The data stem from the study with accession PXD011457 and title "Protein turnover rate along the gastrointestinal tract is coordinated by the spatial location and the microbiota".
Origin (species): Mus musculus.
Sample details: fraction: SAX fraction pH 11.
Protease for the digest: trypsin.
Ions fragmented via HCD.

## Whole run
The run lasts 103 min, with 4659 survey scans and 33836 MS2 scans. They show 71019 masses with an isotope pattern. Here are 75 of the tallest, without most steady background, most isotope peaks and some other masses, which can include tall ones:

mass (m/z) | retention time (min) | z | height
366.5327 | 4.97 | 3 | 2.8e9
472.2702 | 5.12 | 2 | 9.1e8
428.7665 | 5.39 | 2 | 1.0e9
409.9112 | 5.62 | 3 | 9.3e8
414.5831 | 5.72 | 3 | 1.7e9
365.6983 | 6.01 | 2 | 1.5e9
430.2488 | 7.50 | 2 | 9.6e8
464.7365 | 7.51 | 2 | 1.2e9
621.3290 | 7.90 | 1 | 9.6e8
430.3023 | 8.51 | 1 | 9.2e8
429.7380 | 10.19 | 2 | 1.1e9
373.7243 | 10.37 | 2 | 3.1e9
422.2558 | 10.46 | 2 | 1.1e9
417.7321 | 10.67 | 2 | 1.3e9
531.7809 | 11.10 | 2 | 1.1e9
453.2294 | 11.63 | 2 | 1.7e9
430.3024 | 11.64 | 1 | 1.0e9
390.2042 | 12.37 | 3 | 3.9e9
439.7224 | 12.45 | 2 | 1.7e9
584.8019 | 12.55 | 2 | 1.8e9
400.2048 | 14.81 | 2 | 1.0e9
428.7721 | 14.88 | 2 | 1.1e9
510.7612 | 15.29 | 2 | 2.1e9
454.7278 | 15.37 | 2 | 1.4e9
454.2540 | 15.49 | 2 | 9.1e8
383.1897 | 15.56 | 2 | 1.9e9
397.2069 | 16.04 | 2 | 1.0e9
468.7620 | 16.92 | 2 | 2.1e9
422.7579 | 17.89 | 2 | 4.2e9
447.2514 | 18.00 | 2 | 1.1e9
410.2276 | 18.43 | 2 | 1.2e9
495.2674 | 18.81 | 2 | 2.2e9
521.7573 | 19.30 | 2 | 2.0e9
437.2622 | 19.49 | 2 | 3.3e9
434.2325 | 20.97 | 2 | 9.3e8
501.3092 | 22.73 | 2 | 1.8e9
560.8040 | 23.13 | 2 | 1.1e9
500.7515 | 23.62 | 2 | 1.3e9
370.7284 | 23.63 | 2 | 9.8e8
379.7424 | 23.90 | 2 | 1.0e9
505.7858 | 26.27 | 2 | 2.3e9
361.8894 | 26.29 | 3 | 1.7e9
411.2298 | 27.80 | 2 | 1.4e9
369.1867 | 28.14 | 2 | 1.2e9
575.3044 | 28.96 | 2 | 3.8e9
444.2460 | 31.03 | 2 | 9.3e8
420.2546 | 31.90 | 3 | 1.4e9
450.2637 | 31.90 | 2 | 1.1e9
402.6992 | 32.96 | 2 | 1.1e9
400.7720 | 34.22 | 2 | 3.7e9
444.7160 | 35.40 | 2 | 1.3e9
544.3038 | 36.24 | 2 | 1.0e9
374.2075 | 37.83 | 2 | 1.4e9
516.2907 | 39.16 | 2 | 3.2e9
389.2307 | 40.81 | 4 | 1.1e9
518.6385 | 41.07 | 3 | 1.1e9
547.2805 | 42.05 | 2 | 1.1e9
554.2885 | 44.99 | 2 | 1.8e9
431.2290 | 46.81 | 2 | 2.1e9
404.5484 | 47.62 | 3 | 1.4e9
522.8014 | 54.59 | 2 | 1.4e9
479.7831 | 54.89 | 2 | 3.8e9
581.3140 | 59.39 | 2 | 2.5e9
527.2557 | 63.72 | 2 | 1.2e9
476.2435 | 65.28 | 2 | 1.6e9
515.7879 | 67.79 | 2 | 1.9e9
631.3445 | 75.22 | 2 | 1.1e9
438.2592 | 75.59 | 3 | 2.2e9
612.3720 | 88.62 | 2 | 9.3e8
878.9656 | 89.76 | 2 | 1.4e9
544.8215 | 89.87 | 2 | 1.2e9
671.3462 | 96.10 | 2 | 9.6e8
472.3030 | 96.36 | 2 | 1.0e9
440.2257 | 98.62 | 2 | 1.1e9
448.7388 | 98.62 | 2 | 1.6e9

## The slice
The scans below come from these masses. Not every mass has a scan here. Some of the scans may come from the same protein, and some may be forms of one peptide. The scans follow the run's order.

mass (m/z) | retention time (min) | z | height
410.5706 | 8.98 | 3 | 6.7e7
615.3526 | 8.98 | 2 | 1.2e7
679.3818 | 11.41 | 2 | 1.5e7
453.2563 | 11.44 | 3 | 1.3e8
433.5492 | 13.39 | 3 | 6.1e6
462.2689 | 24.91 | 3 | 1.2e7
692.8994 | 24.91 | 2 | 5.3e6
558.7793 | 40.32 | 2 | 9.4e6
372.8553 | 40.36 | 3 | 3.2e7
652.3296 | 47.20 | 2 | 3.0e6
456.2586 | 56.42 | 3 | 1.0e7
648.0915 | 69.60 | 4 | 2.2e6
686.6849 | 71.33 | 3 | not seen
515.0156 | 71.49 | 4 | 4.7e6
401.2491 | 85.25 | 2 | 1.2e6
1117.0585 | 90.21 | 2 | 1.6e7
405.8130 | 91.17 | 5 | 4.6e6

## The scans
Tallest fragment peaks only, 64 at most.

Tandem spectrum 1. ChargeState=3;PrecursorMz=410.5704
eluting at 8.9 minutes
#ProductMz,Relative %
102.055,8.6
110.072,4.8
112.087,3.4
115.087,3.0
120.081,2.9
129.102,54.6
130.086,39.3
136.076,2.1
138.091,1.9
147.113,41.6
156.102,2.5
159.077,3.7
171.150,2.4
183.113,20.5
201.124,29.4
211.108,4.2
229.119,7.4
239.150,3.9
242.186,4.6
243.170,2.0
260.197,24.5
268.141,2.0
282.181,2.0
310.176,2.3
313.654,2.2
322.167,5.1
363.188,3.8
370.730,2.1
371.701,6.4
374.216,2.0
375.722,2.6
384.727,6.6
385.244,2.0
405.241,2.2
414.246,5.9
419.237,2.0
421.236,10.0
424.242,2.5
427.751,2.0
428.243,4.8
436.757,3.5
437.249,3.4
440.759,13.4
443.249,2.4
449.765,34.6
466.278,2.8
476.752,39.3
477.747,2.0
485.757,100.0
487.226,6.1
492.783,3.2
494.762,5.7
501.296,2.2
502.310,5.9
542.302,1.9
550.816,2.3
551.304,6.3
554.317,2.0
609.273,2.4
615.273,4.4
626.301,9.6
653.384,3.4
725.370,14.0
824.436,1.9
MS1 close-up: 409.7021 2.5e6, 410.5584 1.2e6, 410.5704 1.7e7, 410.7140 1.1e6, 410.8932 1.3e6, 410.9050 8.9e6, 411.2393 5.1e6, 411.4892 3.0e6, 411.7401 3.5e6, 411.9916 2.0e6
Interpreted peaks: 102.055 a1, 112.087 immonium R-NH3, 129.102 y1-H2O, 130.086 y1-NH3, 147.113 y1, 201.124 a2, 211.108 b2-H2O, 229.119 b2, 242.186 y2-H2O, 243.170 y2-NH3, 260.197 y2, 310.176 b3-H2O, 375.722 b6-H2O²⁺, 384.727 b6²⁺, 419.237 b7-H2O²⁺, 428.243 b7²⁺, 443.249 y7-NH3²⁺, 466.278 b4-H2O, 476.752 b8-H2O²⁺, 485.757 b8²⁺, 487.226 internal-QRSD, 492.783 y8-NH3²⁺, 501.296 y8²⁺, 542.302 b9²⁺
Likeliest peptide: EVVRQRSDLK
Conf.: 0.99
Also possible: n/a
From: ATP-dependent RNA helicase DHX15 (Dhx15, O35286)

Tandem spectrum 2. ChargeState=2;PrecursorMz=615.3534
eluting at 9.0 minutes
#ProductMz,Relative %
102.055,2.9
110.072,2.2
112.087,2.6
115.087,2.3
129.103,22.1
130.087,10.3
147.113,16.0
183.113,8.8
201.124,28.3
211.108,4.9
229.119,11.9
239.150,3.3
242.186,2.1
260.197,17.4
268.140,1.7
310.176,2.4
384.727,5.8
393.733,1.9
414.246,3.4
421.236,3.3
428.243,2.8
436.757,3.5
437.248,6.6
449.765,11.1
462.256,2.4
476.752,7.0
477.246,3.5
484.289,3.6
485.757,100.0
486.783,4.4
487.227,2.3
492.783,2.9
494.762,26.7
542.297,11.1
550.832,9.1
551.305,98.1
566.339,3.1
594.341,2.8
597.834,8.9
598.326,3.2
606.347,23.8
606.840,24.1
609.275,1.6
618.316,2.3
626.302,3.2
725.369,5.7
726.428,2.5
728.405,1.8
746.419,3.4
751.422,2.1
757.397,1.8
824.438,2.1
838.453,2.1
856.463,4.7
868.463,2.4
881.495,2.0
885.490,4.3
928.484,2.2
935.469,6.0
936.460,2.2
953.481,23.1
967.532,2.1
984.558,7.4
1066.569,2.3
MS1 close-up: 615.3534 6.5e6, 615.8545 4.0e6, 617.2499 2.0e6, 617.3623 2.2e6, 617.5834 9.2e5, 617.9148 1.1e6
Same neutral mass as scan 1, in a different charge state and at about the same time. Recurring here: scan 1's b2, b6²⁺, b7²⁺, b8²⁺, b9²⁺, y1 and y2.
Interpreted peaks: 102.055 a1, 112.087 immonium R-NH3, 129.103 y1-H2O, 130.087 y1-NH3, 147.113 y1, 201.124 a2, 211.108 b2-H2O, 229.119 b2, 242.186 y2-H2O, 260.197 y2, 310.176 b3-H2O, 384.727 b6²⁺, 428.243 b7²⁺, 462.256 y4, 476.752 b8-H2O²⁺, 477.246 b8-NH3²⁺, 484.289 b4, 485.757 b8²⁺, 487.227 internal-QRSD, 492.783 y8-NH3²⁺, 542.297 b9²⁺, 550.832 y9²⁺, 594.341 b5-H2O, 606.347 prec-H2O²⁺, 606.840 prec-NH3²⁺, 728.405 y6-H2O, 746.419 y6, 751.422 b6-NH3, 838.453 b7-NH3, 885.490 y7-NH3, 953.481 b8-NH3, 984.558 y8-NH3, 1066.569 b9-NH3
Likeliest peptide: EVVRQRSDLK
Conf.: 0.99
Also possible: n/a
From: ATP-dependent RNA helicase DHX15 (Dhx15, O35286)

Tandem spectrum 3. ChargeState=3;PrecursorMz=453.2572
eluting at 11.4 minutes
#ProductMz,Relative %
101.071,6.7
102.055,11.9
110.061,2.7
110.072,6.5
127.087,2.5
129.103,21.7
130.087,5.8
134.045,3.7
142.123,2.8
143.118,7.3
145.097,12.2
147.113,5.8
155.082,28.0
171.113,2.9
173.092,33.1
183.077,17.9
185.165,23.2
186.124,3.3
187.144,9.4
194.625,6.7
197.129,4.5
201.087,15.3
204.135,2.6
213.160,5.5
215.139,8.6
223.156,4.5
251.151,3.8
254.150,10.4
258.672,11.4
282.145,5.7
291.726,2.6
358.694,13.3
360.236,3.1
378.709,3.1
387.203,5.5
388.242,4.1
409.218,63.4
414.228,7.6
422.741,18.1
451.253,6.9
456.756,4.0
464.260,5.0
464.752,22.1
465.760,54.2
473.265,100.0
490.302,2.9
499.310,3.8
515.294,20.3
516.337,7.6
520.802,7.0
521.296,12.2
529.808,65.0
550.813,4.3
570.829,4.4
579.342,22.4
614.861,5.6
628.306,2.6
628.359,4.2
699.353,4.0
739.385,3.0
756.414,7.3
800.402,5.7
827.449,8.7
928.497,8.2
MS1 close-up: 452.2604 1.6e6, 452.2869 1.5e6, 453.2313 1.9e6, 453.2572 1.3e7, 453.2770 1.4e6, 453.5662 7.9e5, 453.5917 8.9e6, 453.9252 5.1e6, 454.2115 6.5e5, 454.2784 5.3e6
Interpreted peaks: 101.071 immonium Q, 102.055 a1, 129.103 y1-H2O, 130.087 y1-NH3, 143.118 internal-AV-CO, 147.113 y1, 171.113 internal-AV, 173.092 a2, 183.077 b2-H2O, 185.165 internal-VI-CO, 186.124 y2-H2O, 187.144 internal-IT-CO, 197.129 internal-IT-H2O, 201.087 b2, 204.135 y2, 213.160 internal-VI, 215.139 internal-IT, 258.672 y4²⁺, 282.145 b3-H2O, 360.236 y3, 378.709 y6-NH3²⁺, 414.228 y7-NH3²⁺, 422.741 y7²⁺, 464.260 y8-H2O²⁺, 464.752 y8-NH3²⁺, 473.265 y8²⁺, 499.310 y4-NH3, 516.337 y4, 520.802 y9-H2O²⁺, 521.296 y9-NH3²⁺, 529.808 y9²⁺, 570.829 y10-NH3²⁺, 579.342 y10²⁺, 614.861 y11²⁺, 628.359 y5-NH3, 756.414 y6-NH3, 827.449 y7-NH3, 928.497 y8-NH3
Likeliest peptide: EAVITAQERRGK
Conf.: 0.99
Also possible: n/a
From: Fructose-1,6-bisphosphatase isozyme 2 (Fbp2, P70695)

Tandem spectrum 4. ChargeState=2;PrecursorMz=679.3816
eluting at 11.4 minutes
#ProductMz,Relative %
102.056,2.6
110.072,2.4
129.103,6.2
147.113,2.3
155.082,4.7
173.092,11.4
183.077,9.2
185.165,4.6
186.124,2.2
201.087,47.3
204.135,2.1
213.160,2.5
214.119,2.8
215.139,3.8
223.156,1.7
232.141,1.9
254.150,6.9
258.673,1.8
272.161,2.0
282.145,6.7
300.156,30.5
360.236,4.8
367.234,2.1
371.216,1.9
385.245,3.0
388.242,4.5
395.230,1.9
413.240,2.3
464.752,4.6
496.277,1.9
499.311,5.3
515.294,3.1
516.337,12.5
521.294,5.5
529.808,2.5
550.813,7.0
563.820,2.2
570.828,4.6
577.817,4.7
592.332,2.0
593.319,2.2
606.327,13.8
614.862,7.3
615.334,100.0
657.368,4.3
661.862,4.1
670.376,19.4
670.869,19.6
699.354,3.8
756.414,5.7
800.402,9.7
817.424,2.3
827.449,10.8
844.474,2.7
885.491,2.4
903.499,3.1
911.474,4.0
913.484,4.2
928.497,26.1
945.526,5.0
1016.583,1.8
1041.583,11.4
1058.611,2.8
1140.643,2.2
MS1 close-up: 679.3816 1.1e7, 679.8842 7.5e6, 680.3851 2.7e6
Same neutral mass as scan 3, at another charge and at about the same time. The peaks in common include scan 3's b2, y1, y2, y3, y4, y9²⁺ and y11²⁺.
Interpreted peaks: 102.056 a1, 129.103 y1-H2O, 147.113 y1, 173.092 a2, 183.077 b2-H2O, 185.165 internal-VI-CO, 186.124 y2-H2O, 201.087 b2, 204.135 y2, 213.160 internal-VI, 215.139 internal-IT, 272.161 a3, 282.145 b3-H2O, 300.156 b3, 360.236 y3, 385.245 a4, 395.230 b4-H2O, 413.240 b4, 464.752 y8-NH3²⁺, 496.277 b5-H2O, 499.311 y4-NH3, 516.337 y4, 521.294 y9-NH3²⁺, 529.808 y9²⁺, 570.828 y10-NH3²⁺, 577.817 b10²⁺, 606.327 b11²⁺, 614.862 y11²⁺, 670.376 prec-H2O²⁺, 670.869 prec-NH3²⁺, 756.414 y6-NH3, 827.449 y7-NH3, 844.474 y7, 928.497 y8-NH3, 945.526 y8, 1041.583 y9-NH3, 1058.611 y9, 1140.643 y10-NH3
Likeliest peptide: EAVITAQERRGK
Conf.: 0.99
Also possible: n/a
From: Fructose-1,6-bisphosphatase isozyme 2 (Fbp2, P70695)

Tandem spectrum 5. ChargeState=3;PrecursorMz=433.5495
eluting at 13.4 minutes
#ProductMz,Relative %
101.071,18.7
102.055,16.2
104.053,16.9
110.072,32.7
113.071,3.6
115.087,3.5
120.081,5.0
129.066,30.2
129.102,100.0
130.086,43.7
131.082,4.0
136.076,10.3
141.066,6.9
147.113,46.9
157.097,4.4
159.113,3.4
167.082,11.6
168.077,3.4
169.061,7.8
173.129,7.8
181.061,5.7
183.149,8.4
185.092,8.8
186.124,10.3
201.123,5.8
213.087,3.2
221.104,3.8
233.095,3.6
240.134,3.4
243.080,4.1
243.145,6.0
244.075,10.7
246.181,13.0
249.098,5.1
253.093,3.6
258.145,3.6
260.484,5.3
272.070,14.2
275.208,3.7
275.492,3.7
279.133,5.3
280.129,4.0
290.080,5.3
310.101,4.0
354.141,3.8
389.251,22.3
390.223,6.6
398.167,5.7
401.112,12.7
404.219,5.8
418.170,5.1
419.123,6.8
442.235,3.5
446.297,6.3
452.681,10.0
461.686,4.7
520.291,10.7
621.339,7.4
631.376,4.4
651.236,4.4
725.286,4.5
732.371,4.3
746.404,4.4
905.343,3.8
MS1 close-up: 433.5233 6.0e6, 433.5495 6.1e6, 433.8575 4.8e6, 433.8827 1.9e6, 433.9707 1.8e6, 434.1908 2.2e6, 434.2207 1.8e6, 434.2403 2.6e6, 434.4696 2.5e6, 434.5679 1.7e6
Interpreted peaks: 101.071 a1, 102.055 immonium E, 110.072 immonium H, 129.102 y1-H2O, 130.086 y1-NH3, 147.113 y1, 168.077 b2-H2O, 169.061 b2-NH3, 246.181 y2, 354.141 b7-H2O²⁺, 398.167 b4-H2O, 418.170 b8-H2O²⁺, 442.235 y8²⁺, 446.297 y4, 461.686 b9-H2O²⁺, 631.376 y6, 651.236 b6-NH3, 725.286 b7, 746.404 y7
Likeliest peptide: QGTEHDGQSLVK
Conf.: 0.99
Also possible: n/a
From: Protein ITPRID2 (Itprid2, Q922B9)
Probable second peptide in the scan: EC(+57.02)EMQTMGGKK, 3+, precursor 433.52. Ions: 275.208 y2, 290.080 b2, 389.251 y4, 419.123 b3, 520.291 y5, 621.339 y6

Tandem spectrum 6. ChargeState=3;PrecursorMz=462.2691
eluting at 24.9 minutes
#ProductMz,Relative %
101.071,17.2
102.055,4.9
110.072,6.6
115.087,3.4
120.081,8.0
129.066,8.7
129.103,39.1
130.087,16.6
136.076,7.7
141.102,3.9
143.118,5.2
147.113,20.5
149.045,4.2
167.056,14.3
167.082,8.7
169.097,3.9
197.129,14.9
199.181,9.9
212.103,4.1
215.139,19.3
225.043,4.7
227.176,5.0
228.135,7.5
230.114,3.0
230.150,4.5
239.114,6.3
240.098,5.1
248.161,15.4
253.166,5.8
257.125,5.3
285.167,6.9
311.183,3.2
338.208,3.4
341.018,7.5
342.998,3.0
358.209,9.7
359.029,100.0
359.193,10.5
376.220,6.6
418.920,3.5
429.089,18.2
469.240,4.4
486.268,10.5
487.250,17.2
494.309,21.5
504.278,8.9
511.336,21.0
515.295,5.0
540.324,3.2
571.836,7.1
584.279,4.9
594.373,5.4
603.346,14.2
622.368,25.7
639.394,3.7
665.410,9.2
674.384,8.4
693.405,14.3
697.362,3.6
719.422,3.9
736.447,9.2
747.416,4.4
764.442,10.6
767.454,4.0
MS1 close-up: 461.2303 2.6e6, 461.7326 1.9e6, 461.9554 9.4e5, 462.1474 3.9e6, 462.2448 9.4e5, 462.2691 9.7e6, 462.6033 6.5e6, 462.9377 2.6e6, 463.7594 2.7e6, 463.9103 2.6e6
Interpreted peaks: 101.071 immonium Q, 102.055 a1, 129.103 y1-H2O, 130.087 y1-NH3, 147.113 y1, 215.139 a2, 230.150 y2-H2O, 248.161 y2, 338.208 b3-H2O, 358.209 y3-H2O, 359.193 y3-NH3, 376.220 y3, 486.268 y4-H2O, 487.250 y4-NH3, 494.309 b4-H2O, 504.278 y4, 511.336 internal-IIRQ, 515.295 y9²⁺, 571.836 y10²⁺, 603.346 y5, 622.368 b5-H2O, 674.384 y6, 693.405 b6-H2O, 764.442 b7-H2O
Likeliest peptide: EIIRQAAVQQTK
Conf.: 0.99
Also possible: n/a
From: Nuclear factor NF-kappa-B p105 subunit (Nfkb1, P25799)

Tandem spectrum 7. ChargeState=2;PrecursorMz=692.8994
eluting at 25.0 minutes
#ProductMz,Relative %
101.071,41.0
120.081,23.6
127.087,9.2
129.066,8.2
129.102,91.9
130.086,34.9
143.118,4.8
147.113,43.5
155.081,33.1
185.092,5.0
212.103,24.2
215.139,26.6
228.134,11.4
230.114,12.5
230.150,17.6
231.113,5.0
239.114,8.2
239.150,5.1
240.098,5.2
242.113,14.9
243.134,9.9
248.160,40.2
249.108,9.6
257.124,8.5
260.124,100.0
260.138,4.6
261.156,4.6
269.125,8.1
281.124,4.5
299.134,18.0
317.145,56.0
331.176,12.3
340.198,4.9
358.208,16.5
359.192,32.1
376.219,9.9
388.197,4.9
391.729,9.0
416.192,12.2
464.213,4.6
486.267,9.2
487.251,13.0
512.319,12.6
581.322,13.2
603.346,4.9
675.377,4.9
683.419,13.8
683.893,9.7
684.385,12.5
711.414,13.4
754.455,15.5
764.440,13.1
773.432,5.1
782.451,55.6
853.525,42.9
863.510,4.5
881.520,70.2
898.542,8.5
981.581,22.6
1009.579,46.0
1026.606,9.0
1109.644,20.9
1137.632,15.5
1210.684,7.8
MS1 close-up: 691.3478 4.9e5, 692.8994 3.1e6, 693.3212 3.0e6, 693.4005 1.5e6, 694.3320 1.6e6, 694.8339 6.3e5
Same neutral mass as scan 6, at another charge and at about the same time. The peaks in common include that scan's y1, y2, y3 and y5.
Interpreted peaks: 101.071 immonium Q, 129.102 y1-H2O, 130.086 y1-NH3, 147.113 y1, 212.103 internal-QT-H2O, 215.139 a2, 228.134 internal-VQ, 230.114 internal-QT, 230.150 y2-H2O, 243.134 b2, 248.160 y2, 257.124 internal-QQ, 358.208 y3-H2O, 359.192 y3-NH3, 376.219 y3, 391.729 b7²⁺, 486.267 y4-H2O, 487.251 y4-NH3, 512.319 b4, 603.346 y5, 683.419 a6, 683.893 prec-H2O²⁺, 684.385 prec-NH3²⁺, 711.414 b6, 754.455 a7, 764.440 b7-H2O, 782.451 b7, 853.525 a8, 863.510 b8-H2O, 881.520 b8, 981.581 a9, 1009.579 b9, 1109.644 a10, 1137.632 b10
Likeliest peptide: EIIRQAAVQQTK
Conf.: 0.99
Also possible: n/a
From: Nuclear factor NF-kappa-B p105 subunit (Nfkb1, P25799)

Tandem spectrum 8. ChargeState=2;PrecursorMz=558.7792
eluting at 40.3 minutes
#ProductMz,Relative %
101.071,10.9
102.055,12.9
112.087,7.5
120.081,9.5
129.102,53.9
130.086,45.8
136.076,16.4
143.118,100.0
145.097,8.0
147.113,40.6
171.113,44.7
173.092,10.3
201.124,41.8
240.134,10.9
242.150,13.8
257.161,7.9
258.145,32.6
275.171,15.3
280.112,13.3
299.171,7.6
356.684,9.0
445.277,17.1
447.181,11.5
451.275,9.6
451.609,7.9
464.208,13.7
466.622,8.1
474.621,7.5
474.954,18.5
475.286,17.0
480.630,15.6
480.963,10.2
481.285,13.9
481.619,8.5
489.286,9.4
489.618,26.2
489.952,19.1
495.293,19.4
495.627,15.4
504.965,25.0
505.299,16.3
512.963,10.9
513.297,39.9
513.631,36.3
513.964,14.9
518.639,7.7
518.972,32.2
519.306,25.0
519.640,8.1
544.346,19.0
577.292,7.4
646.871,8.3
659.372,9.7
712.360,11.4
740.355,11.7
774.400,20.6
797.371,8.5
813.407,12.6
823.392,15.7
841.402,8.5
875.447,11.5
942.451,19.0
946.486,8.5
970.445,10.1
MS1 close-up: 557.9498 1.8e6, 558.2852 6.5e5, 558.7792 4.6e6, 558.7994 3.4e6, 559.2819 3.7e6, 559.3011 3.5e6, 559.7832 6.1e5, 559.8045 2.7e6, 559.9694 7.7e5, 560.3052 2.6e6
Interpreted peaks: 102.055 immonium E, 112.087 immonium R-NH3, 120.081 immonium F, 129.102 y1-H2O, 130.086 y1-NH3, 136.076 immonium Y, 147.113 y1, 258.145 y2-H2O, 280.112 a2, 447.181 b3-NH3, 464.208 b3, 577.292 b4, 712.360 a5, 740.355 b5, 813.407 a6, 823.392 b6-H2O, 841.402 b6, 942.451 a7, 970.445 b7
Likeliest peptide: C(+57.02)FRLYTEK
Conf.: 0.98
Also possible: n/a
From: ATP-dependent RNA helicase DHX15 (Dhx15, O35286)

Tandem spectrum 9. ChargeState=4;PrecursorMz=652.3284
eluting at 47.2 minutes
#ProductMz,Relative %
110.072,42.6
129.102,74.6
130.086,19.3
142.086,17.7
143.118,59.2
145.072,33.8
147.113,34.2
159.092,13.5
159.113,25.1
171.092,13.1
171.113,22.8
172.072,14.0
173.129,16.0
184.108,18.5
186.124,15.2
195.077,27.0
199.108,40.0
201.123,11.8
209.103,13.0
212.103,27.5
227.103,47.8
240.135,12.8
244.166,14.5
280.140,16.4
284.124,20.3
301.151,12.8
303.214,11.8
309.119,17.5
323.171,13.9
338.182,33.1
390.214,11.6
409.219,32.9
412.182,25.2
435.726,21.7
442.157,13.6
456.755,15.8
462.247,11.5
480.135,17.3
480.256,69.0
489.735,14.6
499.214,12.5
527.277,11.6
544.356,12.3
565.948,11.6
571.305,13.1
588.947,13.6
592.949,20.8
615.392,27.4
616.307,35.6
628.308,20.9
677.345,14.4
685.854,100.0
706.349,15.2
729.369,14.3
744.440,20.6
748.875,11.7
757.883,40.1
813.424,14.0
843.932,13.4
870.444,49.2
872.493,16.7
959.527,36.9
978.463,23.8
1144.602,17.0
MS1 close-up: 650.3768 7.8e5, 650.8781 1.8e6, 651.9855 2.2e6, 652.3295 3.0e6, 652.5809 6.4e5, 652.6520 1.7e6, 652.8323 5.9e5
Interpreted peaks: 110.072 immonium H, 129.102 y1-H2O, 130.086 y1-NH3, 143.118 internal-GI-CO, 147.113 y1, 171.113 internal-GI, 172.072 internal-NG, 173.129 a2, 199.108 internal-PE-CO, 201.123 b2, 209.103 internal-HA, 227.103 internal-PE, 240.135 internal-AAP, 280.140 internal-HAA, 284.124 internal-PEG, 303.214 y2, 338.182 b3, 409.219 b4, 412.182 internal-PEGQ, 462.247 b5-H2O, 480.256 b5, 489.735 b10²⁺, 499.214 internal-PETNG, 544.356 y4, 615.392 y5, 677.345 y12-NH3²⁺, 685.854 y12²⁺, 706.349 b7, 729.369 y13²⁺, 744.440 y6, 748.875 y14-H2O²⁺, 757.883 y14²⁺, 872.493 y7, 959.527 y8, 978.463 b10, 1144.602 y10
Likeliest peptide: TVHAAPETNGIGSPEGQSQEAQLRK as its M+1 isotope
Conf.: 0.98
Also possible: n/a
From: Serine/threonine-protein kinase MRCK gamma (Cdc42bpg, Q80UW5)

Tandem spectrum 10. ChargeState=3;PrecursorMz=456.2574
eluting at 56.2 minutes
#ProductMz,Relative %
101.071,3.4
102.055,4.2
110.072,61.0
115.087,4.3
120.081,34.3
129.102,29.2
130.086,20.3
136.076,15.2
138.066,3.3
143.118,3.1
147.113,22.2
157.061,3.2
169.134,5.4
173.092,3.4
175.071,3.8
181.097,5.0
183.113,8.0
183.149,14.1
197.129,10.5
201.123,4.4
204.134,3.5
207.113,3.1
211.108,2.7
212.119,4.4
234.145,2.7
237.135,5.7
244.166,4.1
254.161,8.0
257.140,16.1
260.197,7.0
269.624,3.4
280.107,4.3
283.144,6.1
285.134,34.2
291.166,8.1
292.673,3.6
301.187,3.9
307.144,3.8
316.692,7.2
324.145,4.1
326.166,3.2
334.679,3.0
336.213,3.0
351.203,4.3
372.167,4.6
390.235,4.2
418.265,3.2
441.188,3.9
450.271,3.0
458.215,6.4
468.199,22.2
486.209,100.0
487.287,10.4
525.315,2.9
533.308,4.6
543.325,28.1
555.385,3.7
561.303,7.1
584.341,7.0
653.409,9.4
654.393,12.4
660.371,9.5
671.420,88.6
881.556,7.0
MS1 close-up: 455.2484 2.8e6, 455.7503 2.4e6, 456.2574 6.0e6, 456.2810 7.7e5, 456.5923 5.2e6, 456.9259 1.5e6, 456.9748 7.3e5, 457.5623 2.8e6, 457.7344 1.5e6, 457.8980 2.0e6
Interpreted peaks: 110.072 immonium H, 120.081 immonium F, 129.102 y1-H2O, 130.086 y1-NH3, 147.113 y1, 201.123 y4-NH3²⁺, 254.161 internal-PR, 257.140 a2, 285.134 b2, 336.213 y6²⁺, 372.167 b3, 418.265 y4, 458.215 a4, 468.199 b4-H2O, 486.209 b4, 525.315 internal-PRLGT, 533.308 y10-NH3²⁺, 653.409 y6-H2O, 654.393 y6-NH3, 671.420 y6, 881.556 y8
Likeliest peptide: HFSNPIPRLGTK
Conf.: 0.99
Also possible: n/a
From: Peroxisomal 2,4-dienoyl-CoA reductase [(3E)-enoyl-CoA-producing] (Decr2, Q9WV68)

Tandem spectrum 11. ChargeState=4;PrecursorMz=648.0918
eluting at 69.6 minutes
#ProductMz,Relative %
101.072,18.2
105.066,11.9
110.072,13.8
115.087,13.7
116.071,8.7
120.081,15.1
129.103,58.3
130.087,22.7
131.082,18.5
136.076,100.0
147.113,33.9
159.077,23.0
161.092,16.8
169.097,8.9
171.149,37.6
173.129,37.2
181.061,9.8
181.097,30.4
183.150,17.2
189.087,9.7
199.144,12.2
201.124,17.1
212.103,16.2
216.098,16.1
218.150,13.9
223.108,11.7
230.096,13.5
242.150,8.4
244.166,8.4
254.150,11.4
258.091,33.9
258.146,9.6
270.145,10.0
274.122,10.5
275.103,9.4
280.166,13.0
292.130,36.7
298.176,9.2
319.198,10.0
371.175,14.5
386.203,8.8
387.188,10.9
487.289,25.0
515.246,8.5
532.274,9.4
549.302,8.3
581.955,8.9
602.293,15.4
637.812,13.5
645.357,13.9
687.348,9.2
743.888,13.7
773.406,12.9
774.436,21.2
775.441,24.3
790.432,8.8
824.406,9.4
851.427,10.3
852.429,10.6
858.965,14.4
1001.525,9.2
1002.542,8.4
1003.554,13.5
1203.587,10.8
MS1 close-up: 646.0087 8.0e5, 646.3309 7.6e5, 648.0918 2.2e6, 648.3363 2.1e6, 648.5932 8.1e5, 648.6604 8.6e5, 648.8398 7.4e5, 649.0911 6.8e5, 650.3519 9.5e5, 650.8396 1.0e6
Interpreted peaks: 101.072 immonium Q, 110.072 immonium H, 129.103 y1-H2O, 130.087 y1-NH3, 131.082 a2, 147.113 y1, 159.077 b2, 244.166 a3, 254.150 b3-H2O, 258.146 y2-H2O, 386.203 y3-H2O, 387.188 y3-NH3, 515.246 y4-NH3, 532.274 y4, 549.302 y9²⁺, 645.357 y5, 790.432 y14²⁺, 852.429 b17²⁺, 858.965 y15²⁺, 1001.525 y18²⁺
Likeliest peptide: ASLSQTDGLHARSPAPNIQLQQEK
Conf.: 0.90
Also possible: n/a
From: Serine/threonine-protein kinase MRCK gamma (Cdc42bpg, Q80UW5)

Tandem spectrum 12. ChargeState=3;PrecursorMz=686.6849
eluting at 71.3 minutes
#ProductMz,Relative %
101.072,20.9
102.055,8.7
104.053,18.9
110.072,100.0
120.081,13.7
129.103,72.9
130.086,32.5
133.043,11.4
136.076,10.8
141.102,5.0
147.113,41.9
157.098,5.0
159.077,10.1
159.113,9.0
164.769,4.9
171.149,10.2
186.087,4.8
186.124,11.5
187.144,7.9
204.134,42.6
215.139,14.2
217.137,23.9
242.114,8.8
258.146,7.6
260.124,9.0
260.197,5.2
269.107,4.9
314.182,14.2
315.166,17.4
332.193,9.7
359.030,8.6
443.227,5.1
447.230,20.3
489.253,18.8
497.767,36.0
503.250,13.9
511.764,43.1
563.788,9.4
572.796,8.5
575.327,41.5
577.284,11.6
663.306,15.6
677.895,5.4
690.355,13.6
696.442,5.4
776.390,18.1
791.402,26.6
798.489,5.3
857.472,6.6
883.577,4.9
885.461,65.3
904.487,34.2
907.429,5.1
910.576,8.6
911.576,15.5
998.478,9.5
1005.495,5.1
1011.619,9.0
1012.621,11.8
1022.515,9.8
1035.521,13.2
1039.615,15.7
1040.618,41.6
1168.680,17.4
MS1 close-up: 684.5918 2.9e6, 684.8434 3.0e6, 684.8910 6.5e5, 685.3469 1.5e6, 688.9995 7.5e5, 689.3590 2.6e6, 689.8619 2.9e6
Interpreted peaks: 101.072 immonium Q, 102.055 immonium E, 104.053 immonium M, 110.072 immonium H, 129.103 y1-H2O, 130.086 y1-NH3, 147.113 y1, 159.077 internal-TG, 187.144 internal-LT-CO, 215.139 internal-LT, 217.137 a2, 269.107 internal-HM, 503.250 b8-NH3²⁺, 511.764 b8²⁺, 575.327 y5, 577.284 b9²⁺, 690.355 y6, 791.402 y7, 857.472 a7, 885.461 b7, 904.487 y8, 1005.495 b8-NH3, 1022.515 b8, 1035.521 y9
Likeliest peptide: MLQRELNHMLTDTGNRK as its M+1 isotope
Conf.: 0.90
Also possible: n/a
From: Protein S100-A16 (S100a16, Q9D708)

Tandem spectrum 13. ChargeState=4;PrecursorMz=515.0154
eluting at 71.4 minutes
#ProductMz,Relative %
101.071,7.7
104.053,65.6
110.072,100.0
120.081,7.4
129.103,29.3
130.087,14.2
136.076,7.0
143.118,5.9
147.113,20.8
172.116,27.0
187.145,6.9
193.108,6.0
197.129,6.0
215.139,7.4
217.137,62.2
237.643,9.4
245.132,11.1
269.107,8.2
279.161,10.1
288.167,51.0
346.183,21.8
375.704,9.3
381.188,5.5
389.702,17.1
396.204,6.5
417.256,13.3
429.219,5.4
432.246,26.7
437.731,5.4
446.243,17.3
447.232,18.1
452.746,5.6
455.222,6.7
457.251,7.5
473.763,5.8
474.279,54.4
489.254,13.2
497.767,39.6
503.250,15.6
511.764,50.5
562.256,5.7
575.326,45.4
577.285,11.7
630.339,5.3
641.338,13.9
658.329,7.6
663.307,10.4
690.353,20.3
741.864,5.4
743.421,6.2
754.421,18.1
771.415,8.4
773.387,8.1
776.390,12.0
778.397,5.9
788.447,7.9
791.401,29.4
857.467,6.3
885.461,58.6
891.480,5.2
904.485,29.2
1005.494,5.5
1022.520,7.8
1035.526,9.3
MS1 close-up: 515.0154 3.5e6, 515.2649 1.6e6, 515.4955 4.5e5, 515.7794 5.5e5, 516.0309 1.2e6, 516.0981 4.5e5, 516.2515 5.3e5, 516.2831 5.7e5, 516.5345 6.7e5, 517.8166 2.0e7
Interpreted peaks: 101.071 immonium Q, 104.053 immonium M, 110.072 immonium H, 129.103 y1-H2O, 130.087 y1-NH3, 147.113 y1, 187.145 internal-LT-CO, 197.129 internal-LT-H2O, 215.139 internal-LT, 217.137 a2, 237.643 y4²⁺, 245.132 b2, 269.107 internal-HM, 279.161 y5-H2O²⁺, 288.167 y5²⁺, 396.204 y7²⁺, 417.256 y3, 429.219 internal-TGNR, 452.746 y8²⁺, 457.251 y4-NH3, 474.279 y4, 503.250 b8-NH3²⁺, 511.764 b8²⁺, 575.326 y5, 577.285 b9²⁺, 630.339 a5, 658.329 b5, 690.353 y6, 741.864 b12²⁺, 743.421 a6, 771.415 b6, 773.387 y7-H2O, 791.401 y7, 857.467 a7, 885.461 b7, 904.485 y8, 1005.494 b8-NH3, 1022.520 b8, 1035.526 y9
Likeliest peptide: MLQRELNHMLTDTGNRK
Conf.: 0.99
Also possible: n/a
From: Protein S100-A16 (S100a16, Q9D708)

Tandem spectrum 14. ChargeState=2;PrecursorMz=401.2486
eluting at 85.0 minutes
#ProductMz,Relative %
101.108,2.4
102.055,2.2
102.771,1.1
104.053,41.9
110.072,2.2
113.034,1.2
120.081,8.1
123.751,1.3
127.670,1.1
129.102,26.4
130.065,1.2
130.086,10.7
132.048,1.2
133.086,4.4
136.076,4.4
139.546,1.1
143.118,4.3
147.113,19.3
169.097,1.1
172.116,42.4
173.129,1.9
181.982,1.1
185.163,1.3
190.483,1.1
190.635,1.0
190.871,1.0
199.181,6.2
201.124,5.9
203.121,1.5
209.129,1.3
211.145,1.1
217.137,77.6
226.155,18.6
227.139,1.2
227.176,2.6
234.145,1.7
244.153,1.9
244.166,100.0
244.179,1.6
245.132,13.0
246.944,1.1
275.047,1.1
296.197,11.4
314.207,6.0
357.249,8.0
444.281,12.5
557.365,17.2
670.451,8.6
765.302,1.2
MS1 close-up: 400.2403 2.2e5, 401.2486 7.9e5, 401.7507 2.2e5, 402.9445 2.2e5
Interpreted peaks: 101.108 immonium K, 104.053 immonium M, 129.102 y1-H2O, 130.086 y1-NH3, 147.113 y1, 173.129 internal-IS-CO, 199.181 internal-LI-CO, 201.124 internal-IS, 211.145 internal-LP, 217.137 a2, 226.155 y2-H2O, 227.139 y2-NH3, 227.176 internal-LI, 244.166 y2, 245.132 b2, 296.197 internal-LIS-H2O, 314.207 internal-LIS, 357.249 y3, 444.281 y4, 557.365 y5, 670.451 y6
Likeliest peptide: MLISLPK
Conf.: 0.99
Also possible: n/a
From: N-acetylated alpha-linked acidic dipeptidase-like 2 (Naaladl2, A0A0N4SUJ3)

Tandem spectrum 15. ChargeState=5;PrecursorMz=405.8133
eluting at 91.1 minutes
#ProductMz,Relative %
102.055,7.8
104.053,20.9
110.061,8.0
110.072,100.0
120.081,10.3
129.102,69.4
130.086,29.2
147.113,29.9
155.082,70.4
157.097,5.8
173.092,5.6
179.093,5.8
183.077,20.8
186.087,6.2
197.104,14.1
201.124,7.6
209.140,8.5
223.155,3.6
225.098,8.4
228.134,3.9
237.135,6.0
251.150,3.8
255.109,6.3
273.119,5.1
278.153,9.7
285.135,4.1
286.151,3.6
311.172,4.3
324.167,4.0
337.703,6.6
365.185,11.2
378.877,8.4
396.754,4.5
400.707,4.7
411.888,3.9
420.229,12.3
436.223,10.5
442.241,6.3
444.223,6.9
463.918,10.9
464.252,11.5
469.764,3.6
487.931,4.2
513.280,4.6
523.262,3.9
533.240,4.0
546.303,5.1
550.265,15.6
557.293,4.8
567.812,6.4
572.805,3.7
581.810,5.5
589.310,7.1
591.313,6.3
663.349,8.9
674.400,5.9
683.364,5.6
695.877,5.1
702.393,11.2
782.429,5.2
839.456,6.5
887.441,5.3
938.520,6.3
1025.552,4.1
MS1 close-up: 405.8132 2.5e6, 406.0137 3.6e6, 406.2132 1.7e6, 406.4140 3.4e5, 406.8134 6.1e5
Interpreted peaks: 102.055 a1, 104.053 immonium M, 110.072 immonium H, 120.081 immonium F, 129.102 y1-H2O, 130.086 y1-NH3, 147.113 y1, 157.097 internal-GV, 173.092 a2, 183.077 b2-H2O, 186.087 internal-NA, 197.104 internal-SH-CO, 209.140 internal-HV-CO, 223.155 internal-IH-CO, 225.098 internal-SH, 228.134 internal-LN, 237.135 internal-HV, 251.150 internal-IH, 255.109 internal-NAS-H2O, 273.119 internal-NAS, 278.153 y2, 286.151 internal-ER, 324.167 internal-HVS, 365.185 y3, 400.707 y7²⁺, 436.223 y4, 442.241 internal-GVER, 444.223 y8²⁺, 533.240 y5-NH3, 546.303 internal-ERFI, 550.265 y5, 663.349 y6, 683.364 y12-H2O²⁺, 887.441 y8
Likeliest peptide: EAGVERFIHVSHLNASMK
Conf.: 0.90
Also possible: n/a
From: NADH dehydrogenase [ubiquinone] 1 alpha subcomplex subunit 9, mitochondrial (Ndufa9, Q9DC69)

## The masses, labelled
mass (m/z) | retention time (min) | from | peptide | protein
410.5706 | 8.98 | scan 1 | EVVRQRSDLK | Dhx15
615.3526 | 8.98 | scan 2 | EVVRQRSDLK | Dhx15
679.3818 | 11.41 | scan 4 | EAVITAQERRGK | Fbp2
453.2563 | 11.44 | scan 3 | EAVITAQERRGK | Fbp2
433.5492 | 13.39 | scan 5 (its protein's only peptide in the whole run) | QGTEHDGQSLVK | Itprid2 (rests on one peptide)
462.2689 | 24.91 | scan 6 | EIIRQAAVQQTK | Nfkb1
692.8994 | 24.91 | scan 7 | EIIRQAAVQQTK | Nfkb1
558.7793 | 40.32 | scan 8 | C(+57.02)FRLYTEK | Dhx15
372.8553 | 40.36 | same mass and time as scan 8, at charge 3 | C(+57.02)FRLYTEK | Dhx15
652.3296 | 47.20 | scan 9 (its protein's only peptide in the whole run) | TVHAAPETNGIGSPEGQSQEAQLRK as its M+1 isotope | Cdc42bpg (rests on one peptide)
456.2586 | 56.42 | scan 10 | HFSNPIPRLGTK | Decr2
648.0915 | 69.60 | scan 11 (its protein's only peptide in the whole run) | ASLSQTDGLHARSPAPNIQLQQEK | Cdc42bpg (rests on one peptide)
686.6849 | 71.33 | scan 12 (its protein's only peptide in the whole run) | MLQRELNHMLTDTGNRK as its M+1 isotope | S100a16 (rests on one peptide)
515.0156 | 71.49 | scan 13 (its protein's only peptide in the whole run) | MLQRELNHMLTDTGNRK | S100a16 (rests on one peptide)
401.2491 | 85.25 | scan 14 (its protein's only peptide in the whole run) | MLISLPK | Naaladl2 (rests on one peptide)
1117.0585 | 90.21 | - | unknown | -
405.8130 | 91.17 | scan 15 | EAGVERFIHVSHLNASMK | Ndufa9

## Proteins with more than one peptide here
- Scans 1, 2 and 8: 2 peptides of ATP-dependent RNA helicase DHX15 (Dhx15, O35286). These scans cover residues 278-287 and 481-488 of its 795 residues.
- Scans 9 and 11: 2 peptides of Serine/threonine-protein kinase MRCK gamma (Cdc42bpg, Q80UW5). These scans cover residues 469-492 and 585-609 of its 1551 residues.